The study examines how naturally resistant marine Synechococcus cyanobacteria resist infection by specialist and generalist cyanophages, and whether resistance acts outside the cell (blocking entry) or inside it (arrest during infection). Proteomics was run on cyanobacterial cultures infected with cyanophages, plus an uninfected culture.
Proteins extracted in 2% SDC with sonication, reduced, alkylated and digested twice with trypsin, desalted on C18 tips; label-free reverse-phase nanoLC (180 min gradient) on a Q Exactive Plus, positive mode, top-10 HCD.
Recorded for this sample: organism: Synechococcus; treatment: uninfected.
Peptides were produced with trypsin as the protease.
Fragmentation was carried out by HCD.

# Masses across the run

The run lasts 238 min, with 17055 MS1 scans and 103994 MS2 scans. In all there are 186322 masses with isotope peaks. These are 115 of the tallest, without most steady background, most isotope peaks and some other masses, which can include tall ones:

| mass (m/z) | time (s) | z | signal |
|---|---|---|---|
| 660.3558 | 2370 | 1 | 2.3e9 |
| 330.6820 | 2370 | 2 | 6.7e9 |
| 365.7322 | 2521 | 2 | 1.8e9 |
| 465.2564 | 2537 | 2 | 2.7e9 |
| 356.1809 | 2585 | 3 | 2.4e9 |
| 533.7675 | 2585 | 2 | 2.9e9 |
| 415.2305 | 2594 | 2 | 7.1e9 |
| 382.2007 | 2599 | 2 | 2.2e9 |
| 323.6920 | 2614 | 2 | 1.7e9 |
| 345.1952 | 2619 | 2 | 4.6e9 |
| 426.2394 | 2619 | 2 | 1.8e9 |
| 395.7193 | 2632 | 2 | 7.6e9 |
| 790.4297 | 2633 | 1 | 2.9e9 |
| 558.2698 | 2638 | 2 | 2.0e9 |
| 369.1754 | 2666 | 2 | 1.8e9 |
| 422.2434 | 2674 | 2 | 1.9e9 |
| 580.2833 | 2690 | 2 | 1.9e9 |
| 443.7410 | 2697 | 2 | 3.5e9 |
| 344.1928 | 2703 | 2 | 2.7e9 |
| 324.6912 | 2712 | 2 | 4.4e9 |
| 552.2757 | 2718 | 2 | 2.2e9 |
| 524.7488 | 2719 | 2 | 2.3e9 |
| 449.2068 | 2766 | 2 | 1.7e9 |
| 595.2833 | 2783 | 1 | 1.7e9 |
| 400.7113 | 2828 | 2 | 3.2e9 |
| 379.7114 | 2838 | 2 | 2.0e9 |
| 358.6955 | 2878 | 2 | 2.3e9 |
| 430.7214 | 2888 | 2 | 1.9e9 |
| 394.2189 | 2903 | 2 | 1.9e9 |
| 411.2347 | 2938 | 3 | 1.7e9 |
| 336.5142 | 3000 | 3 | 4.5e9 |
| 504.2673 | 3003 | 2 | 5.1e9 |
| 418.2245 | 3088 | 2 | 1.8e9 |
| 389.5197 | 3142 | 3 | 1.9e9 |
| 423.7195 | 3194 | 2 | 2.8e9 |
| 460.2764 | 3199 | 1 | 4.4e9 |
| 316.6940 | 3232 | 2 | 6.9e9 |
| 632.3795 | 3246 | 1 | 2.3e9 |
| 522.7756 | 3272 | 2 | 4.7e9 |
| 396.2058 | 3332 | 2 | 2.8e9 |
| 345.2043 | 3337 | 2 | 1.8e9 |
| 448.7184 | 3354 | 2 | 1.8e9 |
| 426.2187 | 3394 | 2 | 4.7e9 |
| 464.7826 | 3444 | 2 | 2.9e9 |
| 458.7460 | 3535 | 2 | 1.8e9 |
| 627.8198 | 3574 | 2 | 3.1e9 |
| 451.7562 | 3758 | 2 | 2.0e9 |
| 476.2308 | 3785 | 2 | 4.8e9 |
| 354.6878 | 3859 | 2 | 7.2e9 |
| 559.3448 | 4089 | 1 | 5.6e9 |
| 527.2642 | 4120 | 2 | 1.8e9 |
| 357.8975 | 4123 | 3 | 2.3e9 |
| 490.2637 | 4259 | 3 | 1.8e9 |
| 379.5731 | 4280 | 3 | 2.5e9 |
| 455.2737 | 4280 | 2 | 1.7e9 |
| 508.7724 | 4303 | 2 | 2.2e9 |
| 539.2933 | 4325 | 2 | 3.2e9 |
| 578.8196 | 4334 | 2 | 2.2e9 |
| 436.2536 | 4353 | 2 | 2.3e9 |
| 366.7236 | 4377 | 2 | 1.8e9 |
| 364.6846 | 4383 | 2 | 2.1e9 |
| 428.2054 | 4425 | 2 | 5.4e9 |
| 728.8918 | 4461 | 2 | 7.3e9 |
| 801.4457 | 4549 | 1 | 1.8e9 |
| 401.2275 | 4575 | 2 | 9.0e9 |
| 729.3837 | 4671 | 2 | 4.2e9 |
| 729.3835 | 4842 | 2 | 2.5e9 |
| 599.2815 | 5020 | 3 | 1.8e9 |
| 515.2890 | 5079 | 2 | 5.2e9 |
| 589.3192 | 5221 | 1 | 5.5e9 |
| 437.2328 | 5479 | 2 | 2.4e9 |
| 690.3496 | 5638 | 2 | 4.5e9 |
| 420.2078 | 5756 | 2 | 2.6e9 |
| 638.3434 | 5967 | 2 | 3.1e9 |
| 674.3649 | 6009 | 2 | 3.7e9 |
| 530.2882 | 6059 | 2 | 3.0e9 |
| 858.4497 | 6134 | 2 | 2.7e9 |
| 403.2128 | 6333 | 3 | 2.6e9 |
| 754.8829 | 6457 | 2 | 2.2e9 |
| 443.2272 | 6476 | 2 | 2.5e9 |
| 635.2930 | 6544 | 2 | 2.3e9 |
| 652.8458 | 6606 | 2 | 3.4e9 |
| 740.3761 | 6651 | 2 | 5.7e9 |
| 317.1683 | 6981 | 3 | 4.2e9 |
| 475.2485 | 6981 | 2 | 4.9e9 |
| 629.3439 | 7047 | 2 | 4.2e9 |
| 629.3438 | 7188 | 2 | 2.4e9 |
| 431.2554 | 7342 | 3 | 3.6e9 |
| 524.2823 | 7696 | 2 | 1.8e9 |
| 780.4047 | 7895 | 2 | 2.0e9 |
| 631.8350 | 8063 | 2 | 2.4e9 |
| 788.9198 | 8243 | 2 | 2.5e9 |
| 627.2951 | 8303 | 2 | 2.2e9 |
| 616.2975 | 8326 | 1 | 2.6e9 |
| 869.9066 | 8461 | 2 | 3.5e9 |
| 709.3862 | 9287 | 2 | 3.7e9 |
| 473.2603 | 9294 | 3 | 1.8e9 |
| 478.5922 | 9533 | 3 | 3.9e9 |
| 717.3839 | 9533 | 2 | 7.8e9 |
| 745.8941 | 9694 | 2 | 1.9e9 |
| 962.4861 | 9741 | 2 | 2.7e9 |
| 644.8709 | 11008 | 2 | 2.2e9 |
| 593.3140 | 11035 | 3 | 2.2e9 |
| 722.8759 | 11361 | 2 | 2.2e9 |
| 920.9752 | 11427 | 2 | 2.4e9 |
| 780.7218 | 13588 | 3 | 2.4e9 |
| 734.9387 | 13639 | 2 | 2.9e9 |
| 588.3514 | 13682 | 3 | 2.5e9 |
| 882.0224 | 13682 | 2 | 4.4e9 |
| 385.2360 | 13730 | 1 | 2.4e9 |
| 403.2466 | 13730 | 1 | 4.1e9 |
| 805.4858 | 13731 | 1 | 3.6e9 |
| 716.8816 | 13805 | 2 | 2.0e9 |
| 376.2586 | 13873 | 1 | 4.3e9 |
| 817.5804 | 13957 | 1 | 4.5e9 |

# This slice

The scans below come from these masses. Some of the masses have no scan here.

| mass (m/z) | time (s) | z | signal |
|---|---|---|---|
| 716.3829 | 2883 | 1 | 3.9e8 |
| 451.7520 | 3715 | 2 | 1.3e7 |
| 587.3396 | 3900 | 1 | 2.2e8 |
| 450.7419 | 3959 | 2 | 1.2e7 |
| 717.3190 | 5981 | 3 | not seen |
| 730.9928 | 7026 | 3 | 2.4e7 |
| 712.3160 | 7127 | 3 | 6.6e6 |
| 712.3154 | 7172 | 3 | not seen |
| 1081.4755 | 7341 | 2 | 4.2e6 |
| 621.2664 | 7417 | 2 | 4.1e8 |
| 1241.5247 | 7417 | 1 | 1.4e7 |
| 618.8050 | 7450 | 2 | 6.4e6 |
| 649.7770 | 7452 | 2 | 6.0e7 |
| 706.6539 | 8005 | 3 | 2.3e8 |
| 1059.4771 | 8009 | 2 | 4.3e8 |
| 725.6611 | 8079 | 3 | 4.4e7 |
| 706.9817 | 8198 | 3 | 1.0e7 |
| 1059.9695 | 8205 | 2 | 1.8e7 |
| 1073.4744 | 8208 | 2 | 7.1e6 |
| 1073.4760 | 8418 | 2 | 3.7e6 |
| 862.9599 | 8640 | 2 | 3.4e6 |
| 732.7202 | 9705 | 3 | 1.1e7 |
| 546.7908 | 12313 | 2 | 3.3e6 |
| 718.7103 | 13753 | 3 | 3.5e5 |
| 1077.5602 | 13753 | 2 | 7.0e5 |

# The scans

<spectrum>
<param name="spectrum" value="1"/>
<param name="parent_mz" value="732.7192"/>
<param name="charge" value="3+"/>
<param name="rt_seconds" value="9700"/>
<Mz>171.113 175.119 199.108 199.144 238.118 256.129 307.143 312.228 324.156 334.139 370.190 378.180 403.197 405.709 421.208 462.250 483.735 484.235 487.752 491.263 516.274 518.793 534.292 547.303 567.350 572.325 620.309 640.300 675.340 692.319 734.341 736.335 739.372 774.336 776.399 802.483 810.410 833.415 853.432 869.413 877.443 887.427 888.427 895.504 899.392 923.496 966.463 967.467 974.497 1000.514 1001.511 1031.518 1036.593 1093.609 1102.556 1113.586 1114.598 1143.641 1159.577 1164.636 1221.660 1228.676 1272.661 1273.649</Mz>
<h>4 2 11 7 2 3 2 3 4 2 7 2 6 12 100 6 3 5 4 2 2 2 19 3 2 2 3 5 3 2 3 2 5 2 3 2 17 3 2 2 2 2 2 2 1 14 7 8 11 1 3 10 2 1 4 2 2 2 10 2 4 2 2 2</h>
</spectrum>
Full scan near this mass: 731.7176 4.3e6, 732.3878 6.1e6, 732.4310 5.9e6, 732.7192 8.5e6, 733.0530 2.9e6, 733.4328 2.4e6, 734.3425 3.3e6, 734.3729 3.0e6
Fragment annotation:
238.118  int(GPT-H2O)
256.129  int(GPT)
307.143  y(2)
370.190  b(7)^2
378.180  y(3)
405.709  b(8)^2
462.250  b(9)^2
487.752  y(9)^2
491.263  y(4)
518.793  b(10)^2
547.303  b(11)^2
620.309  y(5)
640.300  b(6)
739.372  b(7)
776.399  y(7)
810.410  b(8)
877.443  y(8)
895.504  a(9)
923.496  b(9)
974.497  y(9)
1031.518  y(10)
1093.609  b(11)
1102.556  y(11)
1159.577  y(12)
1164.636  b(12)
1221.660  b(13)
1272.661  y(13)
Matches:
* REPDAAVAIIGAGPTGVELAC(+57.02)K picked at isotope +1: firm

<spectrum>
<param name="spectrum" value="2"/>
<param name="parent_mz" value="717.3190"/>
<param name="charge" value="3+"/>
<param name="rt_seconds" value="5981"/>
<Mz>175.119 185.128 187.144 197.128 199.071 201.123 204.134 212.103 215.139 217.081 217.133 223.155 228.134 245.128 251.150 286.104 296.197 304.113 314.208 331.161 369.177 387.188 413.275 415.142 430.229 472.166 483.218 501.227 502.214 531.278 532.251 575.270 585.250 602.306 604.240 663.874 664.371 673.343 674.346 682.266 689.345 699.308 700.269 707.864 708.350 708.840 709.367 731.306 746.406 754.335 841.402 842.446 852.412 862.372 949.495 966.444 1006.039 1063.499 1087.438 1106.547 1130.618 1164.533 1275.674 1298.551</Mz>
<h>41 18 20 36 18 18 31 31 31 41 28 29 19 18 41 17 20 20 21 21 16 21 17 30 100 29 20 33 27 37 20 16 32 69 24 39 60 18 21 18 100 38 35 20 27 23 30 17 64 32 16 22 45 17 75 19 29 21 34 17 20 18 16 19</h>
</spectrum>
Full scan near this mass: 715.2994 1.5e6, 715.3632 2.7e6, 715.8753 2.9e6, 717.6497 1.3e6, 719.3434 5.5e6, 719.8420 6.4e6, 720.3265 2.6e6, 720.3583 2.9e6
Fragment annotation: none made
Matches: no confident match

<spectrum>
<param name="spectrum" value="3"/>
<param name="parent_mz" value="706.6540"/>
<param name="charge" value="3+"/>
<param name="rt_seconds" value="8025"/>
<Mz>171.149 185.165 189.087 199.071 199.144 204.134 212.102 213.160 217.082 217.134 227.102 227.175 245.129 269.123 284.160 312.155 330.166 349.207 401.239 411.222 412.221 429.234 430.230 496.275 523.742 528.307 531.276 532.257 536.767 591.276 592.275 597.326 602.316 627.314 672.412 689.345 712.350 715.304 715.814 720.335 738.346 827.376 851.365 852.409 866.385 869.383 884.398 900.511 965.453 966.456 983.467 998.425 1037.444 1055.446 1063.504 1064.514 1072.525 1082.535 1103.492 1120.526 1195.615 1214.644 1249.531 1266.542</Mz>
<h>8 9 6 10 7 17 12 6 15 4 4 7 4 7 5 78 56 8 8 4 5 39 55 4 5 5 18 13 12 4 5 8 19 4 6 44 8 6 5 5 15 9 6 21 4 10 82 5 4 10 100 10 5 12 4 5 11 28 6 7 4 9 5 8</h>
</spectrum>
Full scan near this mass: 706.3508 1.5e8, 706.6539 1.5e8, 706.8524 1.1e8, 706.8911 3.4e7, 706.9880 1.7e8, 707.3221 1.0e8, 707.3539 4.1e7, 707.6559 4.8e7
Fragment annotation:
204.134  y(2)
217.134  a(2)
245.129  b(2)
269.123  int(GPN)
412.221  y(4)-H2O
430.230  y(4)
523.742  y(10)-NH3^2
531.276  y(5)
532.257  y(10)^2
591.276  int(PYTTQ)
592.275  b(5)-H2O
602.316  y(6)
689.345  y(7)
720.335  b(6)-H2O
738.346  b(6)
851.365  b(7)-H2O
852.409  y(8)
869.383  b(7)
966.456  y(9)
998.425  b(8)
1037.444  b(9)-H2O
1055.446  b(9)
1063.504  y(10)
1064.514  y(10)+i
1103.492  y(11)-NH3
1120.526  y(11)
1249.531  b(11)-NH3
1266.542  b(11)
Matches:
* FPYTTQMEGPNYSATPEGK: firm
Another precursor seems to contribute: DTLVVGDDTFTTK, 2+, precursor 706.35. Ions: b(2) 217.082, b(3) 330.166, y(3) 349.207, b(4) 429.234, y(4) 496.275, y(5) 597.326, y(6) 712.350, y(7) 827.376, y(8) 884.398, y(9) 983.467, y(10) 1082.535, y(11) 1195.615

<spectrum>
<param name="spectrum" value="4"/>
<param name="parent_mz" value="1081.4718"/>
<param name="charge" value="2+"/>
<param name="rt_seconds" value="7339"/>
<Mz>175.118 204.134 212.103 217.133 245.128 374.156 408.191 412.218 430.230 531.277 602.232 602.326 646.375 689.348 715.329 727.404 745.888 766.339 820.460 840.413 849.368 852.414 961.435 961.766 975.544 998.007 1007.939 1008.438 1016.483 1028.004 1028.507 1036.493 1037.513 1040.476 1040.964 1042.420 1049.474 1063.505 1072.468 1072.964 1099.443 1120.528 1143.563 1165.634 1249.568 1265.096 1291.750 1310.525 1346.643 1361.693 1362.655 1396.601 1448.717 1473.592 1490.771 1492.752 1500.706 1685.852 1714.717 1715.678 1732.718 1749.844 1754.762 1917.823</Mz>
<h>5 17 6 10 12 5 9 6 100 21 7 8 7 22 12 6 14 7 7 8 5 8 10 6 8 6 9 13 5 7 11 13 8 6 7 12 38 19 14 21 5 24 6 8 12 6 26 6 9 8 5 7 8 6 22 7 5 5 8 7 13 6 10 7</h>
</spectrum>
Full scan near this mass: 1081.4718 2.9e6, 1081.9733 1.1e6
Fragment annotation:
204.134  y(2)
212.103  int(PN)
217.133  a(2)
245.128  b(2)
408.191  b(3)
412.218  y(4)-H2O
430.230  y(4)
531.277  y(5)
689.348  y(7)
766.339  b(6)
852.414  y(8)
1007.939  y(18)^2
1008.438  y(18)^2+i
1042.420  b(8)
1049.474  precursor-CH4SO^2
1063.505  y(10)
1072.468  precursor-H2O^2
1072.964  precursor-NH3^2
1099.443  b(9)
1120.528  y(11)
1249.568  y(12)
1310.525  b(11)
1396.601  y(13)
1473.592  b(12)
1714.717  b(15)-H2O
1715.678  b(15)-NH3
1732.718  b(15)
1754.762  y(16)
1917.823  y(17)
Matches:
* FPYT(+27.99)TQM(+15.99)EGPNYSATPEGK: tentative
* FPYTT(+27.99)QM(+15.99)EGPNYSATPEGK: tentative
The fragments leave the site open.

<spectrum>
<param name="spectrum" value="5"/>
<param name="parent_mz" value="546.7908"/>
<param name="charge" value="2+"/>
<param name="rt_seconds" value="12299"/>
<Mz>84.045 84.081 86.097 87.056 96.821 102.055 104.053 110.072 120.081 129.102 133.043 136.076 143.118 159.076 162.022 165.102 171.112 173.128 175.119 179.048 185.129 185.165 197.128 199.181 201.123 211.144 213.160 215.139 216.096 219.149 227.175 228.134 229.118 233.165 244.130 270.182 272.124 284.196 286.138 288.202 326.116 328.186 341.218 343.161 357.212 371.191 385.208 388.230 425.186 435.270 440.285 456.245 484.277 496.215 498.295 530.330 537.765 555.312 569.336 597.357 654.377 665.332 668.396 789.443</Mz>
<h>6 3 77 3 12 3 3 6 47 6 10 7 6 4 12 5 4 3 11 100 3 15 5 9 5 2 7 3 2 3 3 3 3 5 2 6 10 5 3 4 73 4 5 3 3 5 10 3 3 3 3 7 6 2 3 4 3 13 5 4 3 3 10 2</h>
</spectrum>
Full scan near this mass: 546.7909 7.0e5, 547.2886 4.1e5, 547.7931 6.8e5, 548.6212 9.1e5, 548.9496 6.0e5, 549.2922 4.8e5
Fragment annotation:
86.097  L/I immonium
120.081  F immonium
133.043  C(cam) immonium
143.118  int(AV-CO)
171.112  int(AV)
179.048  y(1)
185.129  int(IA)
185.165  a(2)
201.123  int(LD-CO)
213.160  b(2)
229.118  int(LD)
270.182  int(GVI)
272.124  int(DGV)
284.196  int(VIA)
286.138  int(LDG)
326.116  y(2)
328.186  b(3)
341.218  int(GVIA)
357.212  a(4)
385.208  b(4)
425.186  y(3)
484.277  b(5)
597.357  b(6)
668.396  b(7)
Matches:
* VLDGVIAVFC(+57.02): firm

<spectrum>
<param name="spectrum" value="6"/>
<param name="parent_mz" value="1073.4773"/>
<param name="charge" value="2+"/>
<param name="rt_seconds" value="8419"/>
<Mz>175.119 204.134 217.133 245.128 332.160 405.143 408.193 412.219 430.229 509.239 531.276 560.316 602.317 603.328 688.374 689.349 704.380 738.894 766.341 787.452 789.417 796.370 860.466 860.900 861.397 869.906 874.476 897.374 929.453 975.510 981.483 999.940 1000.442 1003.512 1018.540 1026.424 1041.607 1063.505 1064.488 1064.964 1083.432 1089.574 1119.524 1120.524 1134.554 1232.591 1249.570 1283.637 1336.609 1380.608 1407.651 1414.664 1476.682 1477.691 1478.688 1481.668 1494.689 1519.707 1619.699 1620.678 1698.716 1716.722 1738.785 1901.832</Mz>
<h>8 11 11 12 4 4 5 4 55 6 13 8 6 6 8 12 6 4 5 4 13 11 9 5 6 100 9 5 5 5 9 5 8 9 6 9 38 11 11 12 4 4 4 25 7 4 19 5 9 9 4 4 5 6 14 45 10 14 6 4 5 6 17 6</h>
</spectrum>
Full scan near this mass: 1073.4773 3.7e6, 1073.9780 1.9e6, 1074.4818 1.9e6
Compared with scan 3, this peptide measures about 28.00 Da heavier. The peaks in common include that scan's b(2), y(2), y(4), y(5), y(6), y(7), y(10) and y(11). Shifted by that mass: that scan's b(6) to 766.341, b(7) to 897.374, b(8) to 1026.424.
Fragment annotation:
204.134  y(2)
217.133  a(2)
245.128  b(2)
408.193  b(3)
412.219  y(4)-H2O
430.229  y(4)
509.239  b(4)
531.276  y(5)
602.317  y(6)
689.349  y(7)
766.341  b(6)
897.374  b(7)
999.940  y(18)^2
1000.442  y(18)^2+i
1026.424  b(8)
1063.505  y(10)
1064.964  precursor-NH3^2
1120.524  y(11)
1249.570  y(12)
1380.608  y(13)
1619.699  y(15)-H2O
1620.678  y(15)-NH3
1698.716  b(15)-H2O
1716.722  b(15)
1901.832  y(17)
Matches:
* FPYTT(+27.99)QMEGPNYSATPEGK: good

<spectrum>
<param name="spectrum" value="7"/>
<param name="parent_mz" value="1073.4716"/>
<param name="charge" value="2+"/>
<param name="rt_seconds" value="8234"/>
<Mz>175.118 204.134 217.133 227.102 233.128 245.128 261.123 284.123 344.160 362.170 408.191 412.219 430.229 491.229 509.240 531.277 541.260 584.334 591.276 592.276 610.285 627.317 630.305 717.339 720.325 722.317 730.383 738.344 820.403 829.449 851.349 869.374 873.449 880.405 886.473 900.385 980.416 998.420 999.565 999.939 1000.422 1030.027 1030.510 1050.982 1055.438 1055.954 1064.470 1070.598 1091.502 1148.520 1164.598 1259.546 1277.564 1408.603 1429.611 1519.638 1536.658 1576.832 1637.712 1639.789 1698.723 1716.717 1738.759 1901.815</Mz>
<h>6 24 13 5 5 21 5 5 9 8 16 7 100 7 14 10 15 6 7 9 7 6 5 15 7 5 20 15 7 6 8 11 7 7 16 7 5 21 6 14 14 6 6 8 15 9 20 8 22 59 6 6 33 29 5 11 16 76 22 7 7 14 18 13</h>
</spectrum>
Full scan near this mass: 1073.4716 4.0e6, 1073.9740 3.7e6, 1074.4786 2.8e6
Fragment annotation:
204.134  y(2)
217.133  a(2)
227.102  int(PE)
233.128  int(PY-CO)
245.128  b(2)
261.123  int(PY)
284.123  int(EGP)
344.160  int(PYT-H2O)
362.170  int(PYT)
408.191  b(3)
412.219  y(4)-H2O
430.229  y(4)
491.229  b(4)-H2O
509.240  b(4)
531.277  y(5)
591.276  int(PYTTQ)
592.276  b(5)-H2O
610.285  b(5)
717.339  y(7)
722.317  int(PYTTQM)
738.344  b(6)
880.405  y(8)
980.416  b(8)-H2O
998.420  b(8)
999.939  y(18)^2
1064.470  precursor-H2O^2
1091.502  y(10)
1148.520  y(11)
1259.546  y(12)-H2O
1277.564  y(12)
1408.603  y(13)
1429.611  b(12)
1519.638  y(14)-NH3
1536.658  y(14)
1637.712  y(15)
1716.717  b(15)
1738.759  y(16)
1901.815  y(17)
Matches:
* FPYTTQMEGPNYS(+27.99)ATPEGK: tentative
* FPYTTQMEGPNYSAT(+27.99)PEGK: speculative
The fragments leave the site open.

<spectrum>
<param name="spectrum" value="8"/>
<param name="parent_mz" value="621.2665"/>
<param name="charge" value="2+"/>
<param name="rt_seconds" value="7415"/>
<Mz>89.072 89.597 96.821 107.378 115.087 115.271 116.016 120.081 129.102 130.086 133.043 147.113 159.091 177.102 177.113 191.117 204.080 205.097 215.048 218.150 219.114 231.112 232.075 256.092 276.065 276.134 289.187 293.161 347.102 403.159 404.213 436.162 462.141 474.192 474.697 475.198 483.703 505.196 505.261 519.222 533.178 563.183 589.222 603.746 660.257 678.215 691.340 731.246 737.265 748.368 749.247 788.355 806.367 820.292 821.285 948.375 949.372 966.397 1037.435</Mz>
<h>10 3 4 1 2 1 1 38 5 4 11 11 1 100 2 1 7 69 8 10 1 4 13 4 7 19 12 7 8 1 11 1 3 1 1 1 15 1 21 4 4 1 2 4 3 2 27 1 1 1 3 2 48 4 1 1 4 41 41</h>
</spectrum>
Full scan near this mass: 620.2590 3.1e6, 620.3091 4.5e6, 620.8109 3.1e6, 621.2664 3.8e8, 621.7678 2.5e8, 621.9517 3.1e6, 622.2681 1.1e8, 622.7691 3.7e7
Fragment annotation:
120.081  F immonium
129.102  y(1)-H2O
130.086  y(1)-NH3
133.043  C(cam) immonium
147.113  y(1)
159.091  W immonium
177.102  a(2)
191.117  int(FA-CO)
204.080  int(AC(+57.02)-CO)
205.097  b(2)
218.150  y(2)
219.114  int(FA)
232.075  int(AC(+57.02))
276.065  int(C(+57.02)D)
276.134  b(3)
289.187  y(3)
347.102  int(AC(+57.02)D)
403.159  int(DWT)
404.213  y(4)
436.162  b(4)
462.141  int(C(+57.02)DW)
474.697  y(8)-H2O^2
475.198  y(8)-H2O^2+i
483.703  y(8)^2
505.261  y(5)
519.222  y(9)^2
533.178  b(5)-H2O
691.340  y(6)
737.265  b(6)
788.355  y(7)-H2O
806.367  y(7)
949.372  y(8)-NH3
966.397  y(8)
1037.435  y(9)
Matches:
* GFAC(+57.02)DWTDAAK: firm

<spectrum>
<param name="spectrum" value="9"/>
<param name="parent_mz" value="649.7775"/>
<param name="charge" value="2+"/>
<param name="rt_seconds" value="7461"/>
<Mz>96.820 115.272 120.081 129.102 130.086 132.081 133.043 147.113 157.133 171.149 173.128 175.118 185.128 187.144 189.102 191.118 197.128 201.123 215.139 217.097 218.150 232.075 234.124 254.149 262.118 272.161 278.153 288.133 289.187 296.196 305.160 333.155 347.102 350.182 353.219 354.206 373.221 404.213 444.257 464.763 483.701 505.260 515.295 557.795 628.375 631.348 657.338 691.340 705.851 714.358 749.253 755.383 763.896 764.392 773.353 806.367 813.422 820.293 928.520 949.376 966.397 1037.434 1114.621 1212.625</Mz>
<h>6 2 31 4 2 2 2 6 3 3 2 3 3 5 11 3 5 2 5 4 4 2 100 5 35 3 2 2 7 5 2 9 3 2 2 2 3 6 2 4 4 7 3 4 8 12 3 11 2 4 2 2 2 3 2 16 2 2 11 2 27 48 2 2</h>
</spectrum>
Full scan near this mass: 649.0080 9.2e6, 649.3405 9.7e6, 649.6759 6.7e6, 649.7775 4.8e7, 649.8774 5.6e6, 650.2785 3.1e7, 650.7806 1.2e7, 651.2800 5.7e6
Compared with scan 8, the neutral mass is about 57.02 Da heavier. Shared peaks include scan 8's y(3), y(4), y(5), y(6), y(7), y(8), y(8)^2 and y(9). Shifted by that mass: scan 8's b(2) to 262.118, b(3) to 333.155.
Fragment annotation:
120.081  F immonium
129.102  y(1)-H2O
130.086  y(1)-NH3
133.043  C(cam) immonium
147.113  y(1)
201.123  y(2)-NH3
218.150  y(2)
232.075  int(AC(+57.02))
234.124  a(2)
262.118  b(2)
272.161  y(3)-NH3
288.133  int(WT)
289.187  y(3)
305.160  a(3)
333.155  b(3)
347.102  int(AC(+57.02)D)
404.213  y(4)
483.701  y(8)^2
505.260  y(5)
691.340  y(6)
806.367  y(7)
949.376  y(8)-NH3
966.397  y(8)
1037.434  y(9)
Matches:
* (+57.02)-GFAC(+57.02)DWTDAAK: fair

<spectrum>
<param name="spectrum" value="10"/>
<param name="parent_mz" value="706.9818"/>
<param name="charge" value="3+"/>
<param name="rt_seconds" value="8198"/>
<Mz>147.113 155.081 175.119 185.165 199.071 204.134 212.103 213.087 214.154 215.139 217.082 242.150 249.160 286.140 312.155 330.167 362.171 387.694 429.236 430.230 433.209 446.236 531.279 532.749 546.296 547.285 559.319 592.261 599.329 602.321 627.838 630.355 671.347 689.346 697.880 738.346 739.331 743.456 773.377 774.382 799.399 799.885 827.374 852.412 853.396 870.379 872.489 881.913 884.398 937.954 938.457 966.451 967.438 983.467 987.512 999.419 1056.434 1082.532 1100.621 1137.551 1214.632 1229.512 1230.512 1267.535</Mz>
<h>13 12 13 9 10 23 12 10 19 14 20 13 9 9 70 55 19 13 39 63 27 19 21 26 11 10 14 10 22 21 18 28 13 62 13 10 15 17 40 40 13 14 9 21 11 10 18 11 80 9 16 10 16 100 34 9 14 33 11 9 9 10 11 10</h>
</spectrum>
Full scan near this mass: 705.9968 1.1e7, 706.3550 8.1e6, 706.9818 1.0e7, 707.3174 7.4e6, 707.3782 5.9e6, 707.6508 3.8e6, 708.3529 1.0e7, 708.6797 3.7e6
Against scan 3, the neutral mass is about 0.98 Da heavier. Shared peaks include that scan's y(2), y(4), y(5), y(6), y(7), y(8) and y(9). Moved by the same mass: that scan's b(6) to 739.331, b(7) to 870.379, b(8) to 999.419, b(9) to 1056.434, b(11) to 1267.535.
Fragment annotation:
147.113  y(1)
204.134  y(2)
362.171  int(PYT)
430.230  y(4)
531.279  y(5)
592.261  int(PYTTQ(+0.98))
602.321  y(6)
689.346  y(7)
739.331  b(6)
852.412  y(8)
870.379  b(7)
966.451  y(9)
999.419  b(8)
1056.434  b(9)
1267.535  b(11)
Matches:
* FPYTTQ(+0.98)MEGPNYSATPEGK: fair
* FPYTTQMEGPN(+0.98)YSATPEGK: speculative
The fragments leave the site open.

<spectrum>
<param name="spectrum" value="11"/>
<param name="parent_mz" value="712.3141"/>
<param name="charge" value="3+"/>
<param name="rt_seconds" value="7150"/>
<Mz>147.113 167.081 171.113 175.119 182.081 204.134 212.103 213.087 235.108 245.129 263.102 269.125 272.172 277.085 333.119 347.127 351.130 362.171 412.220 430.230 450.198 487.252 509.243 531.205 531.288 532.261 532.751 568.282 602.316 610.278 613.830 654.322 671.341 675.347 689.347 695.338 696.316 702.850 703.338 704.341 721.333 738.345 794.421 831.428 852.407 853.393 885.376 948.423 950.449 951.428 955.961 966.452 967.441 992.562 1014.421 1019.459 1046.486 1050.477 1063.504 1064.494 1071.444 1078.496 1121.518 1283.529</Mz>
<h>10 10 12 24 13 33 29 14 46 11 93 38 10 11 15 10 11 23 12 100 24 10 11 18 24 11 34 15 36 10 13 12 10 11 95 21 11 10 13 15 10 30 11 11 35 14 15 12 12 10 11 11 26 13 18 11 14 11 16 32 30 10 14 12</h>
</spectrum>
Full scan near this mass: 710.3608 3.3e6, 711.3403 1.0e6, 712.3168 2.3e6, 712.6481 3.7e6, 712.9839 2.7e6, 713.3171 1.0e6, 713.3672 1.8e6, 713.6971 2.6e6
Compared with scan 3, the neutral mass is about 16.98 Da heavier. Recurring here: that scan's b(2), b(6), y(2), y(4), y(6), y(7) and y(8). Moved by the same mass: that scan's b(11) to 1283.529.
Fragment annotation:
147.113  y(1)
204.134  y(2)
213.087  int(PN(+0.98))
245.129  b(2)
277.085  int(M(+15.99)E)
362.171  int(PYT)
412.220  y(4)-H2O
430.230  y(4)
509.243  b(4)
532.751  y(10)^2
602.316  y(6)
610.278  b(5)
671.341  y(7)-H2O
689.347  y(7)
738.345  b(6)
852.407  y(8)
885.376  b(7)
967.441  y(9)
1014.421  b(8)
1046.486  y(10)-H2O
1064.494  y(10)
1071.444  b(9)
1121.518  y(11)
1283.529  b(11)
Matches:
* FPYTTQM(+15.99)EGPN(+0.98)YSATPEGK: good

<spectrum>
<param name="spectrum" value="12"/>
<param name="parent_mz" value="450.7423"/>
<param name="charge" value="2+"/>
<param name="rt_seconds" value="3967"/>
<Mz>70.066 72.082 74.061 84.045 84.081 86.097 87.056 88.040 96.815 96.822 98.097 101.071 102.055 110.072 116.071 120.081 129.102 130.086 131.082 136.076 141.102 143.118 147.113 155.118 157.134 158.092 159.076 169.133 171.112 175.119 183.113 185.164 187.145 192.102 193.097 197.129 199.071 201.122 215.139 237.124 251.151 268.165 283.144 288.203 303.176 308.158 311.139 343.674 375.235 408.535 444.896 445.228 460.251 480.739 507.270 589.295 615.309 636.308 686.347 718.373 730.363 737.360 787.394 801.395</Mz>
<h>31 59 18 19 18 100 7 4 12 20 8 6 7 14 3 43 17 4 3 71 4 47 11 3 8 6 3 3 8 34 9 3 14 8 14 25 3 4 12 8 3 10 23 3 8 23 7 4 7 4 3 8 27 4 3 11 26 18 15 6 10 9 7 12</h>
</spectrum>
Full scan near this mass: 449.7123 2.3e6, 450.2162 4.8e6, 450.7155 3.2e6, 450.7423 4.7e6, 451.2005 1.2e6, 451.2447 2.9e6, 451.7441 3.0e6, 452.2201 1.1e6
Fragment annotation:
70.066  P immonium
72.082  V immonium
74.061  T immonium
84.045  E-H2O immonium
86.097  L/I immonium
88.040  D immonium
102.055  E immonium
158.092  y(1)-NH3
175.119  y(1)
187.145  a(2)
197.129  b(2)-H2O
215.139  b(2)
268.165  b(3)-H2O
308.158  y(5)^2
343.674  y(6)^2
615.309  y(5)
686.347  y(6)
787.394  y(7)
Matches:
* LTAPDEVR: firm

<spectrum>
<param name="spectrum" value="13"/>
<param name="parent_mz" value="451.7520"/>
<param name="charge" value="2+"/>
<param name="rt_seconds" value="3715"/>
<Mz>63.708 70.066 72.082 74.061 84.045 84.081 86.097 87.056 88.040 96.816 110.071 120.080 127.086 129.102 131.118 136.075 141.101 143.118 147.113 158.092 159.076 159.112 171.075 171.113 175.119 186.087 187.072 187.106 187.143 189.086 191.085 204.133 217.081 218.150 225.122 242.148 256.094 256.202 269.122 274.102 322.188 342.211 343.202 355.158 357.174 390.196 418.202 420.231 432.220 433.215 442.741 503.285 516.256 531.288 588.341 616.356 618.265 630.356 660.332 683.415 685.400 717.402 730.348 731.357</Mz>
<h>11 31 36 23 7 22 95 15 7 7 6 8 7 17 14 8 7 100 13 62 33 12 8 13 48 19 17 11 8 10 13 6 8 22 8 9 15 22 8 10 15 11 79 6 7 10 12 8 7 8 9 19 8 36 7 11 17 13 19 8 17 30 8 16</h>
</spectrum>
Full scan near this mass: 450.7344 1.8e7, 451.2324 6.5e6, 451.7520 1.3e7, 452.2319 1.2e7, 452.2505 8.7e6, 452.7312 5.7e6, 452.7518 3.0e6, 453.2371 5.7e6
Fragment annotation:
74.061  T immonium
84.081  K-NH3 immonium
86.097  L/I immonium
87.056  a(1)
88.040  D immonium
129.102  y(1)-H2O
147.113  y(1)
158.092  a(2)
186.087  b(2)
218.150  y(2)
269.122  b(3)-H2O
357.174  int(IGDA)
390.196  y(4)
442.741  precursor-H2O^2
503.285  y(5)
616.356  y(6)
717.402  y(7)
Matches:
* (+57.02)-GATLIGDAK: fair

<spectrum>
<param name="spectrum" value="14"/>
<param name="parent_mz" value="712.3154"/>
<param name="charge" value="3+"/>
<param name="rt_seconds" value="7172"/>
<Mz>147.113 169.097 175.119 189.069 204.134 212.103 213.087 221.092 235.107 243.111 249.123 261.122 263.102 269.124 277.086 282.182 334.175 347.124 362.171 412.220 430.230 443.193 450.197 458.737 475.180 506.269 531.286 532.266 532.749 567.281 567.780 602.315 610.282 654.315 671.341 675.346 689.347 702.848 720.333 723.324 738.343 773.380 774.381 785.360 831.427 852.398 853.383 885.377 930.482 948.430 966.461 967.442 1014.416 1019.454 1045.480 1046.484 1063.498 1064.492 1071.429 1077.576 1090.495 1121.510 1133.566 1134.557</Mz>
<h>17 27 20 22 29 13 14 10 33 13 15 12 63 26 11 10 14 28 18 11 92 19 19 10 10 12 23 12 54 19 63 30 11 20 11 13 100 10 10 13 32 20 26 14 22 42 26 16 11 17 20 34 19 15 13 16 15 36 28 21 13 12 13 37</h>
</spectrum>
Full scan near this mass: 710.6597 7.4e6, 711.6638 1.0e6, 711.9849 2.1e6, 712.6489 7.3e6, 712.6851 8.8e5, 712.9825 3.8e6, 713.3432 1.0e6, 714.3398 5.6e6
Same precursor as scan 11 and at about the same time. Recurring here: that scan's y(4), y(6), y(7), y(8), y(9), y(10), y(10)^2 and y(11).
Fragment annotation:
147.113  y(1)
204.134  y(2)
213.087  int(PN(+0.98))
261.122  int(PY)
277.086  int(M(+15.99)E)
362.171  int(PYT)
412.220  y(4)-H2O
430.230  y(4)
531.286  y(5)
532.749  y(10)^2
602.315  y(6)
610.282  b(5)
671.341  y(7)-H2O
689.347  y(7)
720.333  b(6)-H2O
738.343  b(6)
852.398  y(8)
885.377  b(7)
967.442  y(9)
1014.416  b(8)
1046.484  y(10)-H2O
1064.492  y(10)
1071.429  b(9)
1121.510  y(11)
Matches:
* FPYTTQM(+15.99)EGPN(+0.98)YSATPEGK: good

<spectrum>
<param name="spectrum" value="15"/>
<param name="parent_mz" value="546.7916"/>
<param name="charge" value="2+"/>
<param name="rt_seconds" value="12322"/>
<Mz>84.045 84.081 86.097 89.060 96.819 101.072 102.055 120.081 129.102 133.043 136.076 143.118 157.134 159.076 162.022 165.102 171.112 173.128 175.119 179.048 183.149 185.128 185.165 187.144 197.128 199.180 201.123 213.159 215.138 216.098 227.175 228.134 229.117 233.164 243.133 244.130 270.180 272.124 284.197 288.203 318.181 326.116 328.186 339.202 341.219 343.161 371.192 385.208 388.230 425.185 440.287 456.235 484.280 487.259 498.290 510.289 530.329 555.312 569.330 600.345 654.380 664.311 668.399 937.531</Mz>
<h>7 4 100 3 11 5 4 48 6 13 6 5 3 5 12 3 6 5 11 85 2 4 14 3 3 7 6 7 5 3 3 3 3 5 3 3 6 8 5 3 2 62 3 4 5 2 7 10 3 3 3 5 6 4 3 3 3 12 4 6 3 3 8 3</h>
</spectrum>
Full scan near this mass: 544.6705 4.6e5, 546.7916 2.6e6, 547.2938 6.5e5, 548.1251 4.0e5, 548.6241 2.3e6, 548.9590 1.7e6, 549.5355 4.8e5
The same precursor as scan 5 and at about the same time. Shared peaks include that scan's b(2), b(3), b(4), b(5), b(7), y(1), y(2) and y(3).
Fragment annotation:
86.097  L/I immonium
120.081  F immonium
133.043  C(cam) immonium
143.118  int(AV-CO)
157.134  int(IA-CO)
171.112  int(AV)
179.048  y(1)
185.128  int(IA)
185.165  a(2)
201.123  int(LD-CO)
213.159  b(2)
229.117  int(LD)
270.180  int(GVI)
272.124  int(DGV)
284.197  int(VIA)
318.181  int(AVF)
326.116  y(2)
328.186  b(3)
341.219  int(GVIA)
385.208  b(4)
425.185  y(3)
484.280  b(5)
668.399  b(7)
Matches:
* VLDGVIAVFC(+57.02): firm

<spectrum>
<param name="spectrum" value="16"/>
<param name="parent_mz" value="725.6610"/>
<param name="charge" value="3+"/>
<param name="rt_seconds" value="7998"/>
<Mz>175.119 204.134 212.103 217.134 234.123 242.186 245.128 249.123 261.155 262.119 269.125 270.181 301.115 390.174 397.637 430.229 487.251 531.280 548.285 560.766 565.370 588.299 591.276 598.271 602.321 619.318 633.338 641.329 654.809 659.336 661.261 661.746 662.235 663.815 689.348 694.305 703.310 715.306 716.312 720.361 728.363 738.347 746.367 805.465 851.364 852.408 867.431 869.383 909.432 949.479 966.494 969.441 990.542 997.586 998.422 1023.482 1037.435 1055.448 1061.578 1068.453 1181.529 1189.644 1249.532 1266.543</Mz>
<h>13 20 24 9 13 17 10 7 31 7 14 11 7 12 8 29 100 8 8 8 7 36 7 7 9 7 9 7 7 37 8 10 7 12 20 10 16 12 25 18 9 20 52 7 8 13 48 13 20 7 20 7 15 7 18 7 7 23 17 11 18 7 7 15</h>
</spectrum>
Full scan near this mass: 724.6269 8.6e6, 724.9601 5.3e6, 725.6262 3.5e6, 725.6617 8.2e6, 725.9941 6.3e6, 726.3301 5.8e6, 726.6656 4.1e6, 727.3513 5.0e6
Against scan 3, this peptide measures about 57.02 Da heavier. Shared peaks include scan 3's b(2), b(6), b(7), b(8), b(9) and b(11). Moved by the same mass: scan 3's y(2) to 261.155, y(4) to 487.251, y(5) to 588.299, y(6) to 659.336, y(7) to 746.367.
Fragment annotation:
204.134  y(1)
212.103  int(PN)
217.134  a(2)
245.128  b(2)
261.155  y(2)
269.125  int(GPN)
487.251  y(4)
560.766  y(10)^2
588.299  y(5)
591.276  int(PYTTQ)
641.329  y(6)-H2O
659.336  y(6)
728.363  y(7)-H2O
738.347  b(6)
746.367  y(7)
869.383  b(7)
909.432  y(8)
998.422  b(8)
1023.482  y(9)
1037.435  b(9)-H2O
1055.448  b(9)
1266.543  b(11)
Matches:
* FPYTTQMEGPNYSATPEGK(+57.02): fair
* FPYTTQMEGPNYSATPE(+57.02)GK: speculative
The fragments leave the site open.

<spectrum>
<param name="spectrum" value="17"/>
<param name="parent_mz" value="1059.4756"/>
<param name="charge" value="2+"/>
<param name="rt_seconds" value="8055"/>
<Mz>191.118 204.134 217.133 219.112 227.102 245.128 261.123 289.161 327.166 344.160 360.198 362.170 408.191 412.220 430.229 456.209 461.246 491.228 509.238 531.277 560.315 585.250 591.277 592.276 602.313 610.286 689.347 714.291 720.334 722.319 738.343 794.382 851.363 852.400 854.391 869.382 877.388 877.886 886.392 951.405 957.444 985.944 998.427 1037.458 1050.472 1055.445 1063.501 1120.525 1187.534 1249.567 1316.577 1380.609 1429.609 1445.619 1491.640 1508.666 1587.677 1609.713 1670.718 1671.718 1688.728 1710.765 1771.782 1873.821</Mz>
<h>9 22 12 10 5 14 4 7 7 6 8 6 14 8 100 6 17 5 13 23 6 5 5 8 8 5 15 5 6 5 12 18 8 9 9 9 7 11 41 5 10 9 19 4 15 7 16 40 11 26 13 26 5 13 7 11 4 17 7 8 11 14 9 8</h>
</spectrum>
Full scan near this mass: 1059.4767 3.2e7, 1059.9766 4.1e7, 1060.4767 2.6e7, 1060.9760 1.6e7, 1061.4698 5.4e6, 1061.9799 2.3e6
The same neutral mass as scan 3, at another charge and at about the same time. Recurring here: that scan's b(9), y(2), y(4), y(5), y(6), y(7), y(10) and y(11).
Fragment annotation:
204.134  y(2)
217.133  a(2)
227.102  int(PE)
245.128  b(2)
261.123  int(PY)
344.160  int(PYT-H2O)
362.170  int(PYT)
408.191  b(3)
412.220  y(4)-H2O
430.229  y(4)
491.228  b(4)-H2O
509.238  b(4)
531.277  y(5)
591.277  int(PYTTQ)
592.276  b(5)-H2O
602.313  y(6)
610.286  b(5)
689.347  y(7)
720.334  b(6)-H2O
722.319  int(PYTTQM)
738.343  b(6)
869.382  b(7)
985.944  y(18)^2
998.427  b(8)
1050.472  precursor-H2O^2
1055.445  b(9)
1063.501  y(10)
1120.525  y(11)
1249.567  y(12)
1380.609  y(13)
1429.609  b(12)
1491.640  y(14)-NH3
1508.666  y(14)
1587.677  b(14)
1609.713  y(15)
1670.718  b(15)-H2O
1671.718  b(15)-H2O+i
1688.728  b(15)
1710.765  y(16)
1873.821  y(17)
Matches:
* FPYTTQMEGPNYSATPEGK: firm
Another precursor seems to contribute: AFEPTQEEETYSM(+15.99)VTANR, 2+, precursor 1059.97. Ions: b(2) 219.112, y(2) 289.161, y(3) 360.198, y(4) 461.246, y(5) 560.315, y(7) 794.382, y(8) 957.444, y(10) 1187.534, y(11) 1316.577, y(12) 1445.619, y(15) 1771.782

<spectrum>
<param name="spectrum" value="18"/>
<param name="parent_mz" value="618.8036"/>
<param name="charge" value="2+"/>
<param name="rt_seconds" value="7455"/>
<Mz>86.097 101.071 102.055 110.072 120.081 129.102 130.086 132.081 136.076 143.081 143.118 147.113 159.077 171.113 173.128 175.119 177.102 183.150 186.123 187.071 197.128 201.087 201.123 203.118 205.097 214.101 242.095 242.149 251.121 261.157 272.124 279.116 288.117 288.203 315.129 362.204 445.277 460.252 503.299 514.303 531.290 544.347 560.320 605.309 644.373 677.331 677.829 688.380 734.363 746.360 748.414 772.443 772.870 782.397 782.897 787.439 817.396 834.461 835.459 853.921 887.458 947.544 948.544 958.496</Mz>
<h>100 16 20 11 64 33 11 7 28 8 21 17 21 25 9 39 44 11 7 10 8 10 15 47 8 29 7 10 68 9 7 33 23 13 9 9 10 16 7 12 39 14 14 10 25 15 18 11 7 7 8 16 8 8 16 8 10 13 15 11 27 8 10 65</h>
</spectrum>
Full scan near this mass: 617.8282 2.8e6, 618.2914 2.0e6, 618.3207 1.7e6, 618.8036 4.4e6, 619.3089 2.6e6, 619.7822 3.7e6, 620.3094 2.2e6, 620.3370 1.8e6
Fragment annotation:
86.097  L/I immonium
101.071  Q immonium
120.081  F immonium
175.119  y(1)
242.149  int(AAV)
251.121  a(2)
279.116  b(2)
315.129  int(ADQ)
460.252  y(4)
531.290  y(5)
644.373  y(6)
887.458  y(8)
958.496  y(9)
Matches:
* FMADQIAAVDR: firm

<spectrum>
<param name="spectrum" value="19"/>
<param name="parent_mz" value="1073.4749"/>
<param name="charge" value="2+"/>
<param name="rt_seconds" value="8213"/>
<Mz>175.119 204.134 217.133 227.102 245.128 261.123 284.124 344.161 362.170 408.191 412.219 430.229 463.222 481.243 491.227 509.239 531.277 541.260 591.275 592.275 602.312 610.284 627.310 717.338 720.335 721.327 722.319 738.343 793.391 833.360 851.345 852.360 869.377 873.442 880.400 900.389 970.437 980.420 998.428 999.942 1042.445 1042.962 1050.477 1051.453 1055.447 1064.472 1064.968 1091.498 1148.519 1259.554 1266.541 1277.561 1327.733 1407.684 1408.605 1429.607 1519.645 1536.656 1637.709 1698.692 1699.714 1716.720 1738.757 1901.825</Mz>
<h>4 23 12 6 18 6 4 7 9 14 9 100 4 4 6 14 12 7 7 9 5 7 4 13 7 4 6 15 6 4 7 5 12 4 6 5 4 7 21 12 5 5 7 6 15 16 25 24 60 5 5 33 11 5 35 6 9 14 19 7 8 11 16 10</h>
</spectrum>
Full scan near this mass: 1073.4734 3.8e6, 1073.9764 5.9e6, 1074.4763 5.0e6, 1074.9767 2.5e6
Same precursor as scan 6, but 3 min earlier. A modification may sit on another residue here, which would move the fragments between the two sites. Recurring here: that scan's b(4), b(15), y(2), y(4), y(5), y(6), y(17) and y(18)^2.
Fragment annotation:
204.134  y(2)
217.133  a(2)
227.102  int(PE)
245.128  b(2)
261.123  int(PY)
284.124  int(EGP)
344.161  int(PYT-H2O)
362.170  int(PYT)
408.191  b(3)
412.219  y(4)-H2O
430.229  y(4)
463.222  int(PYTT)
481.243  a(4)
491.227  b(4)-H2O
509.239  b(4)
531.277  y(5)
591.275  int(PYTTQ)
592.275  b(5)-H2O
602.312  y(6)
610.284  b(5)
717.338  y(7)
720.335  b(6)-H2O
722.319  int(PYTTQM)
738.343  b(6)
852.360  b(7)-NH3
869.377  b(7)
880.400  y(8)
970.437  a(8)
980.420  b(8)-H2O
998.428  b(8)
999.942  y(18)^2
1055.447  b(9)
1064.472  precursor-H2O^2
1064.968  precursor-NH3^2
1091.498  y(10)
1148.519  y(11)
1259.554  y(12)-H2O
1266.541  b(11)
1277.561  y(12)
1408.605  y(13)
1429.607  b(12)
1519.645  y(14)-NH3
1536.656  y(14)
1637.709  y(15)
1716.720  b(15)
1738.757  y(16)
1901.825  y(17)
Matches:
* FPYTTQMEGPNYS(+27.99)ATPEGK: good

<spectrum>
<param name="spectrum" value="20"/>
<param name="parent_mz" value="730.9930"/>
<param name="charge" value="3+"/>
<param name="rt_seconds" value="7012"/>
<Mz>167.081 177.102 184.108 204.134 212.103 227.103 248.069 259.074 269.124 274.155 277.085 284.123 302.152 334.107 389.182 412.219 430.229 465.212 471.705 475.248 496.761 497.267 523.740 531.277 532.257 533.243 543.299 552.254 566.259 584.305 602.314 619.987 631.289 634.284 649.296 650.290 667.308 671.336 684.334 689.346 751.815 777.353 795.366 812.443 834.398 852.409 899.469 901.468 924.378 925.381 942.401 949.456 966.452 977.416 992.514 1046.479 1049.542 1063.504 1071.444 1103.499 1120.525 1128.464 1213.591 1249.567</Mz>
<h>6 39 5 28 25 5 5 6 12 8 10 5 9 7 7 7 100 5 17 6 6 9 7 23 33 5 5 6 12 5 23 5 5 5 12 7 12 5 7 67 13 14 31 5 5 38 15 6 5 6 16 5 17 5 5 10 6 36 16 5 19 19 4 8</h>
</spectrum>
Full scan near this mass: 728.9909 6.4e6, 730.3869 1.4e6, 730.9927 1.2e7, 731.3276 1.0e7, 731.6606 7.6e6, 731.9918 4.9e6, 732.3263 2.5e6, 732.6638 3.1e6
Against scan 14, the neutral mass is about 56.03 Da heavier. The peaks in common include scan 14's y(2), y(4), y(5), y(6), y(7) and y(8). Shifted by that mass: that scan's y(10) to 1120.525 (y(11) here).
Fragment annotation:
177.102  a(1)
184.108  int(PN-CO)
204.134  y(2)
212.103  int(PN)
227.103  int(PE)
259.074  int(M(+15.99)E-H2O)
269.124  int(GPN)
274.155  a(2)
277.085  int(M(+15.99)E)
284.123  int(EGP)
302.152  b(2)
334.107  int(M(+15.99)EG)
412.219  y(4)-H2O
430.229  y(4)
465.212  b(3)
523.740  y(10)-NH3^2
531.277  y(5)
532.257  y(10)^2
552.254  y(11)-NH3^2
566.259  b(4)
584.305  y(6)-H2O
602.314  y(6)
634.284  int(PNYSAT)
649.296  b(5)-H2O
667.308  b(5)
671.336  y(7)-H2O
689.346  y(7)
777.353  b(6)-H2O
795.366  b(6)
834.398  y(8)-H2O
852.409  y(8)
925.381  b(7)-NH3
942.401  b(7)
966.452  y(9)
1046.479  y(10)-NH3
1063.504  y(10)
1071.444  b(8)
1103.499  y(11)-NH3
1120.525  y(11)
1128.464  b(9)
1249.567  y(12)
Matches:
* (+57.02)-FPYTTQM(+15.99)EGPNYSATPEGK: fair

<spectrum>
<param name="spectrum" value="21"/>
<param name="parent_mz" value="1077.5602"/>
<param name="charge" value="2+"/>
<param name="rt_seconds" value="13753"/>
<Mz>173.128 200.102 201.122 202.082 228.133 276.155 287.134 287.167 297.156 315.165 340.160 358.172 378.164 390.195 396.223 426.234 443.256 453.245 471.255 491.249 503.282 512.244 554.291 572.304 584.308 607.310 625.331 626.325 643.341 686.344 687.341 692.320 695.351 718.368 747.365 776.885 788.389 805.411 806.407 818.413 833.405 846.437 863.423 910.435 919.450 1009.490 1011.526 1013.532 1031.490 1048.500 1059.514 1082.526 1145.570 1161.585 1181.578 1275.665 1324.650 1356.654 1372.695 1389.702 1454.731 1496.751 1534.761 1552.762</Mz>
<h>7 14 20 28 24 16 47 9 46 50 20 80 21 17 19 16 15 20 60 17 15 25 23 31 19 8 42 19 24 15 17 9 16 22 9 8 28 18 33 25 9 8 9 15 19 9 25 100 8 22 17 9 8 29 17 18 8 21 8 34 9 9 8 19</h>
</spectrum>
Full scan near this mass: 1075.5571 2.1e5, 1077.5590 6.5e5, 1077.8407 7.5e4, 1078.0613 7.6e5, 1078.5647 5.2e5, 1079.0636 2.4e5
Fragment annotation:
173.128  int(SL-CO)
200.102  int(AQ)
201.122  int(SL)
202.082  int(NS)
228.133  int(IN)
276.155  y(3)
287.134  b(3)
297.156  int(INS-H2O)
315.165  int(INS)
340.160  b(4)-H2O
358.172  b(4)
378.164  int(DYV)
390.195  y(4)
453.245  b(5)-H2O
471.255  b(5)
491.249  int(LDYV)
503.282  y(5)
554.291  b(6)-H2O
572.304  b(6)
625.331  b(7)-H2O
643.341  b(7)
788.389  b(8)-H2O
806.407  b(8)
1048.500  b(10)
1161.585  b(11)
1389.702  b(13)
1534.761  b(14)-H2O
1552.762  b(14)
Matches:
* SAQALTAYNQLLDYVINSLG: firm

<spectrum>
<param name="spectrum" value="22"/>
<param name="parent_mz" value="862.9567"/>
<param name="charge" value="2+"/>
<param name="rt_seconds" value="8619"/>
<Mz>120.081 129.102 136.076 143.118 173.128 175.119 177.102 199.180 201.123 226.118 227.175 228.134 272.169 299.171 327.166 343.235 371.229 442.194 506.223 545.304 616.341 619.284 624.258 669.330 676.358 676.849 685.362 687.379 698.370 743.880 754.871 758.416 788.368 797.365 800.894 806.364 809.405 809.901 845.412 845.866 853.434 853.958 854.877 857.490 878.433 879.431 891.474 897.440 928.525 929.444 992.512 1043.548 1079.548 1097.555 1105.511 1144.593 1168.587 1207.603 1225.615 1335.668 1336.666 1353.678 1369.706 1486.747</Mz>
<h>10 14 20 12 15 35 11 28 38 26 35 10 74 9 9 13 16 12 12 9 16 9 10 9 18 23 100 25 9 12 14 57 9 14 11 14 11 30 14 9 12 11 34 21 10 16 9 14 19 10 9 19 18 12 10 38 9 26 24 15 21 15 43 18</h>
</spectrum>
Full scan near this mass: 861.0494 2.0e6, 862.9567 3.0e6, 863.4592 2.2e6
Fragment annotation:
175.119  y(1)
199.180  a(2)
227.175  b(2)
327.166  int(PQT)
442.194  int(PQTD)
545.304  y(4)
616.341  y(5)
676.358  y(13)-H2O^2
676.849  y(13)-NH3^2
685.362  y(13)^2
687.379  y(6)
758.416  y(7)
853.958  precursor-H2O^2
857.490  y(8)
928.525  y(9)
1043.548  y(10)
1144.593  y(11)
1369.706  y(13)
Matches:
* LLEPQTDAVAAAELQR: good

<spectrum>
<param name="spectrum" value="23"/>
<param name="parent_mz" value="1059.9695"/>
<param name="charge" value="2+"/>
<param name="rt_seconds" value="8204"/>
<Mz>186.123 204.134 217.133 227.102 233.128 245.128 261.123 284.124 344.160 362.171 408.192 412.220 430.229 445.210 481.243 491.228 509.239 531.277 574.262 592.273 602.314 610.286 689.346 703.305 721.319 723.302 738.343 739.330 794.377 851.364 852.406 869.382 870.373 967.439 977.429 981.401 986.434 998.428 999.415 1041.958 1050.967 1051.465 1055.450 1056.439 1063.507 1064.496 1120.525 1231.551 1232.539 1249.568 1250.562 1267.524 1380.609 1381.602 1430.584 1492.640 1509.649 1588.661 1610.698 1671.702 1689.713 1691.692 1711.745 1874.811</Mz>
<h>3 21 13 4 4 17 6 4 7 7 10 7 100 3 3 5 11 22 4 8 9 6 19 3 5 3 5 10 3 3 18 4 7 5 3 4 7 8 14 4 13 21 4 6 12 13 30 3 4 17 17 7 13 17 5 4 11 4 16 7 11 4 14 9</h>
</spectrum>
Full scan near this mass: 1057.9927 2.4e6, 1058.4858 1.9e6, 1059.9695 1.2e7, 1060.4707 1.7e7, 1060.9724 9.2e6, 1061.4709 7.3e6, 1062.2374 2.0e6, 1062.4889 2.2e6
Against scan 3, the neutral mass is about 0.98 Da heavier. Shared peaks include scan 3's y(2), y(4), y(5), y(6), y(7), y(8), y(10) and y(11). Shifted by that mass: that scan's b(6) to 739.330, b(7) to 870.373, b(8) to 999.415, b(9) to 1056.439, b(11) to 1267.524.
Fragment annotation:
186.123  y(2)-H2O
204.134  y(2)
217.133  a(2)
227.102  int(PE)
233.128  int(PY-CO)
245.128  b(2)
261.123  int(PY)
284.124  int(EGP)
344.160  int(PYT-H2O)
362.171  int(PYT)
408.192  b(3)
412.220  y(4)-H2O
430.229  y(4)
481.243  a(4)
491.228  b(4)-H2O
509.239  b(4)
531.277  y(5)
592.273  b(5)-H2O
602.314  y(6)
610.286  b(5)
689.346  y(7)
721.319  b(6)-H2O
723.302  int(PYTTQ(+0.98)M)
739.330  b(6)
852.406  y(8)
870.373  b(7)
977.429  y(18)-H2O^2
981.401  b(8)-H2O
986.434  y(18)^2
999.415  b(8)
1050.967  precursor-H2O^2
1051.465  precursor-NH3^2
1056.439  b(9)
1063.507  y(10)
1120.525  y(11)
1231.551  y(12)-H2O
1232.539  y(12)-NH3
1249.568  y(12)
1250.562  y(12)+i
1267.524  b(11)
1380.609  y(13)
1381.602  y(13)+i
1430.584  b(12)
1509.649  y(14)
1588.661  b(14)
1610.698  y(15)
1671.702  b(15)-H2O
1689.713  b(15)
1711.745  y(16)
1874.811  y(17)
Matches:
* FPYTTQ(+0.98)MEGPNYSATPEGK: good
* FPYTTQMEGPN(+0.98)YSATPEGK: speculative
The fragments leave the site open.

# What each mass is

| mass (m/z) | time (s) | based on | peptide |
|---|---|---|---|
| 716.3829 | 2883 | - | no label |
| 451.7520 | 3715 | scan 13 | (+57.02)-GATLIGDAK (uncertain) |
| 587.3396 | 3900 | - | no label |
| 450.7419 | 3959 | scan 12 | LTAPDEVR |
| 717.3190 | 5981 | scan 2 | no label |
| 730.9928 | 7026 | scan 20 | (+57.02)-FPYTTQM(+15.99)EGPNYSATPEGK (uncertain) |
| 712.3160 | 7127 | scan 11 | FPYTTQM(+15.99)EGPN(+0.98)YSATPEGK |
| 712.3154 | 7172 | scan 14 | FPYTTQM(+15.99)EGPN(+0.98)YSATPEGK |
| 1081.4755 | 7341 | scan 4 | FPYT(+27.99)TQM(+15.99)EGPNYSATPEGK (site uncertain) |
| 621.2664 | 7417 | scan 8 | GFAC(+57.02)DWTDAAK |
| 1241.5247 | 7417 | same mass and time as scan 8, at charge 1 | GFAC(+57.02)DWTDAAK |
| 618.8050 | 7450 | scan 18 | FMADQIAAVDR |
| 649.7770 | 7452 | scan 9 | (+57.02)-GFAC(+57.02)DWTDAAK (uncertain) |
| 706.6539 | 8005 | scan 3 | FPYTTQMEGPNYSATPEGK |
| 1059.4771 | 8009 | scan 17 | FPYTTQMEGPNYSATPEGK |
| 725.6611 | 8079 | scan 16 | FPYTTQMEGPNYSATPEGK(+57.02) (uncertain) |
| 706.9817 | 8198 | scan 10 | FPYTTQ(+0.98)MEGPNYSATPEGK (uncertain) |
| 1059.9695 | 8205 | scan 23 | FPYTTQ(+0.98)MEGPNYSATPEGK (site uncertain) |
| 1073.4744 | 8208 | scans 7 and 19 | FPYTTQMEGPNYS(+27.99)ATPEGK |
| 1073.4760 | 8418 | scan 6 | FPYTT(+27.99)QMEGPNYSATPEGK |
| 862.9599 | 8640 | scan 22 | LLEPQTDAVAAAELQR |
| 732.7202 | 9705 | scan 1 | REPDAAVAIIGAGPTGVELAC(+57.02)K picked at isotope +1 |
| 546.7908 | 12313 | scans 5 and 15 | VLDGVIAVFC(+57.02) |
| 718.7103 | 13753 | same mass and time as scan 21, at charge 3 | SAQALTAYNQLLDYVINSLG |
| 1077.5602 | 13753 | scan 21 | SAQALTAYNQLLDYVINSLG |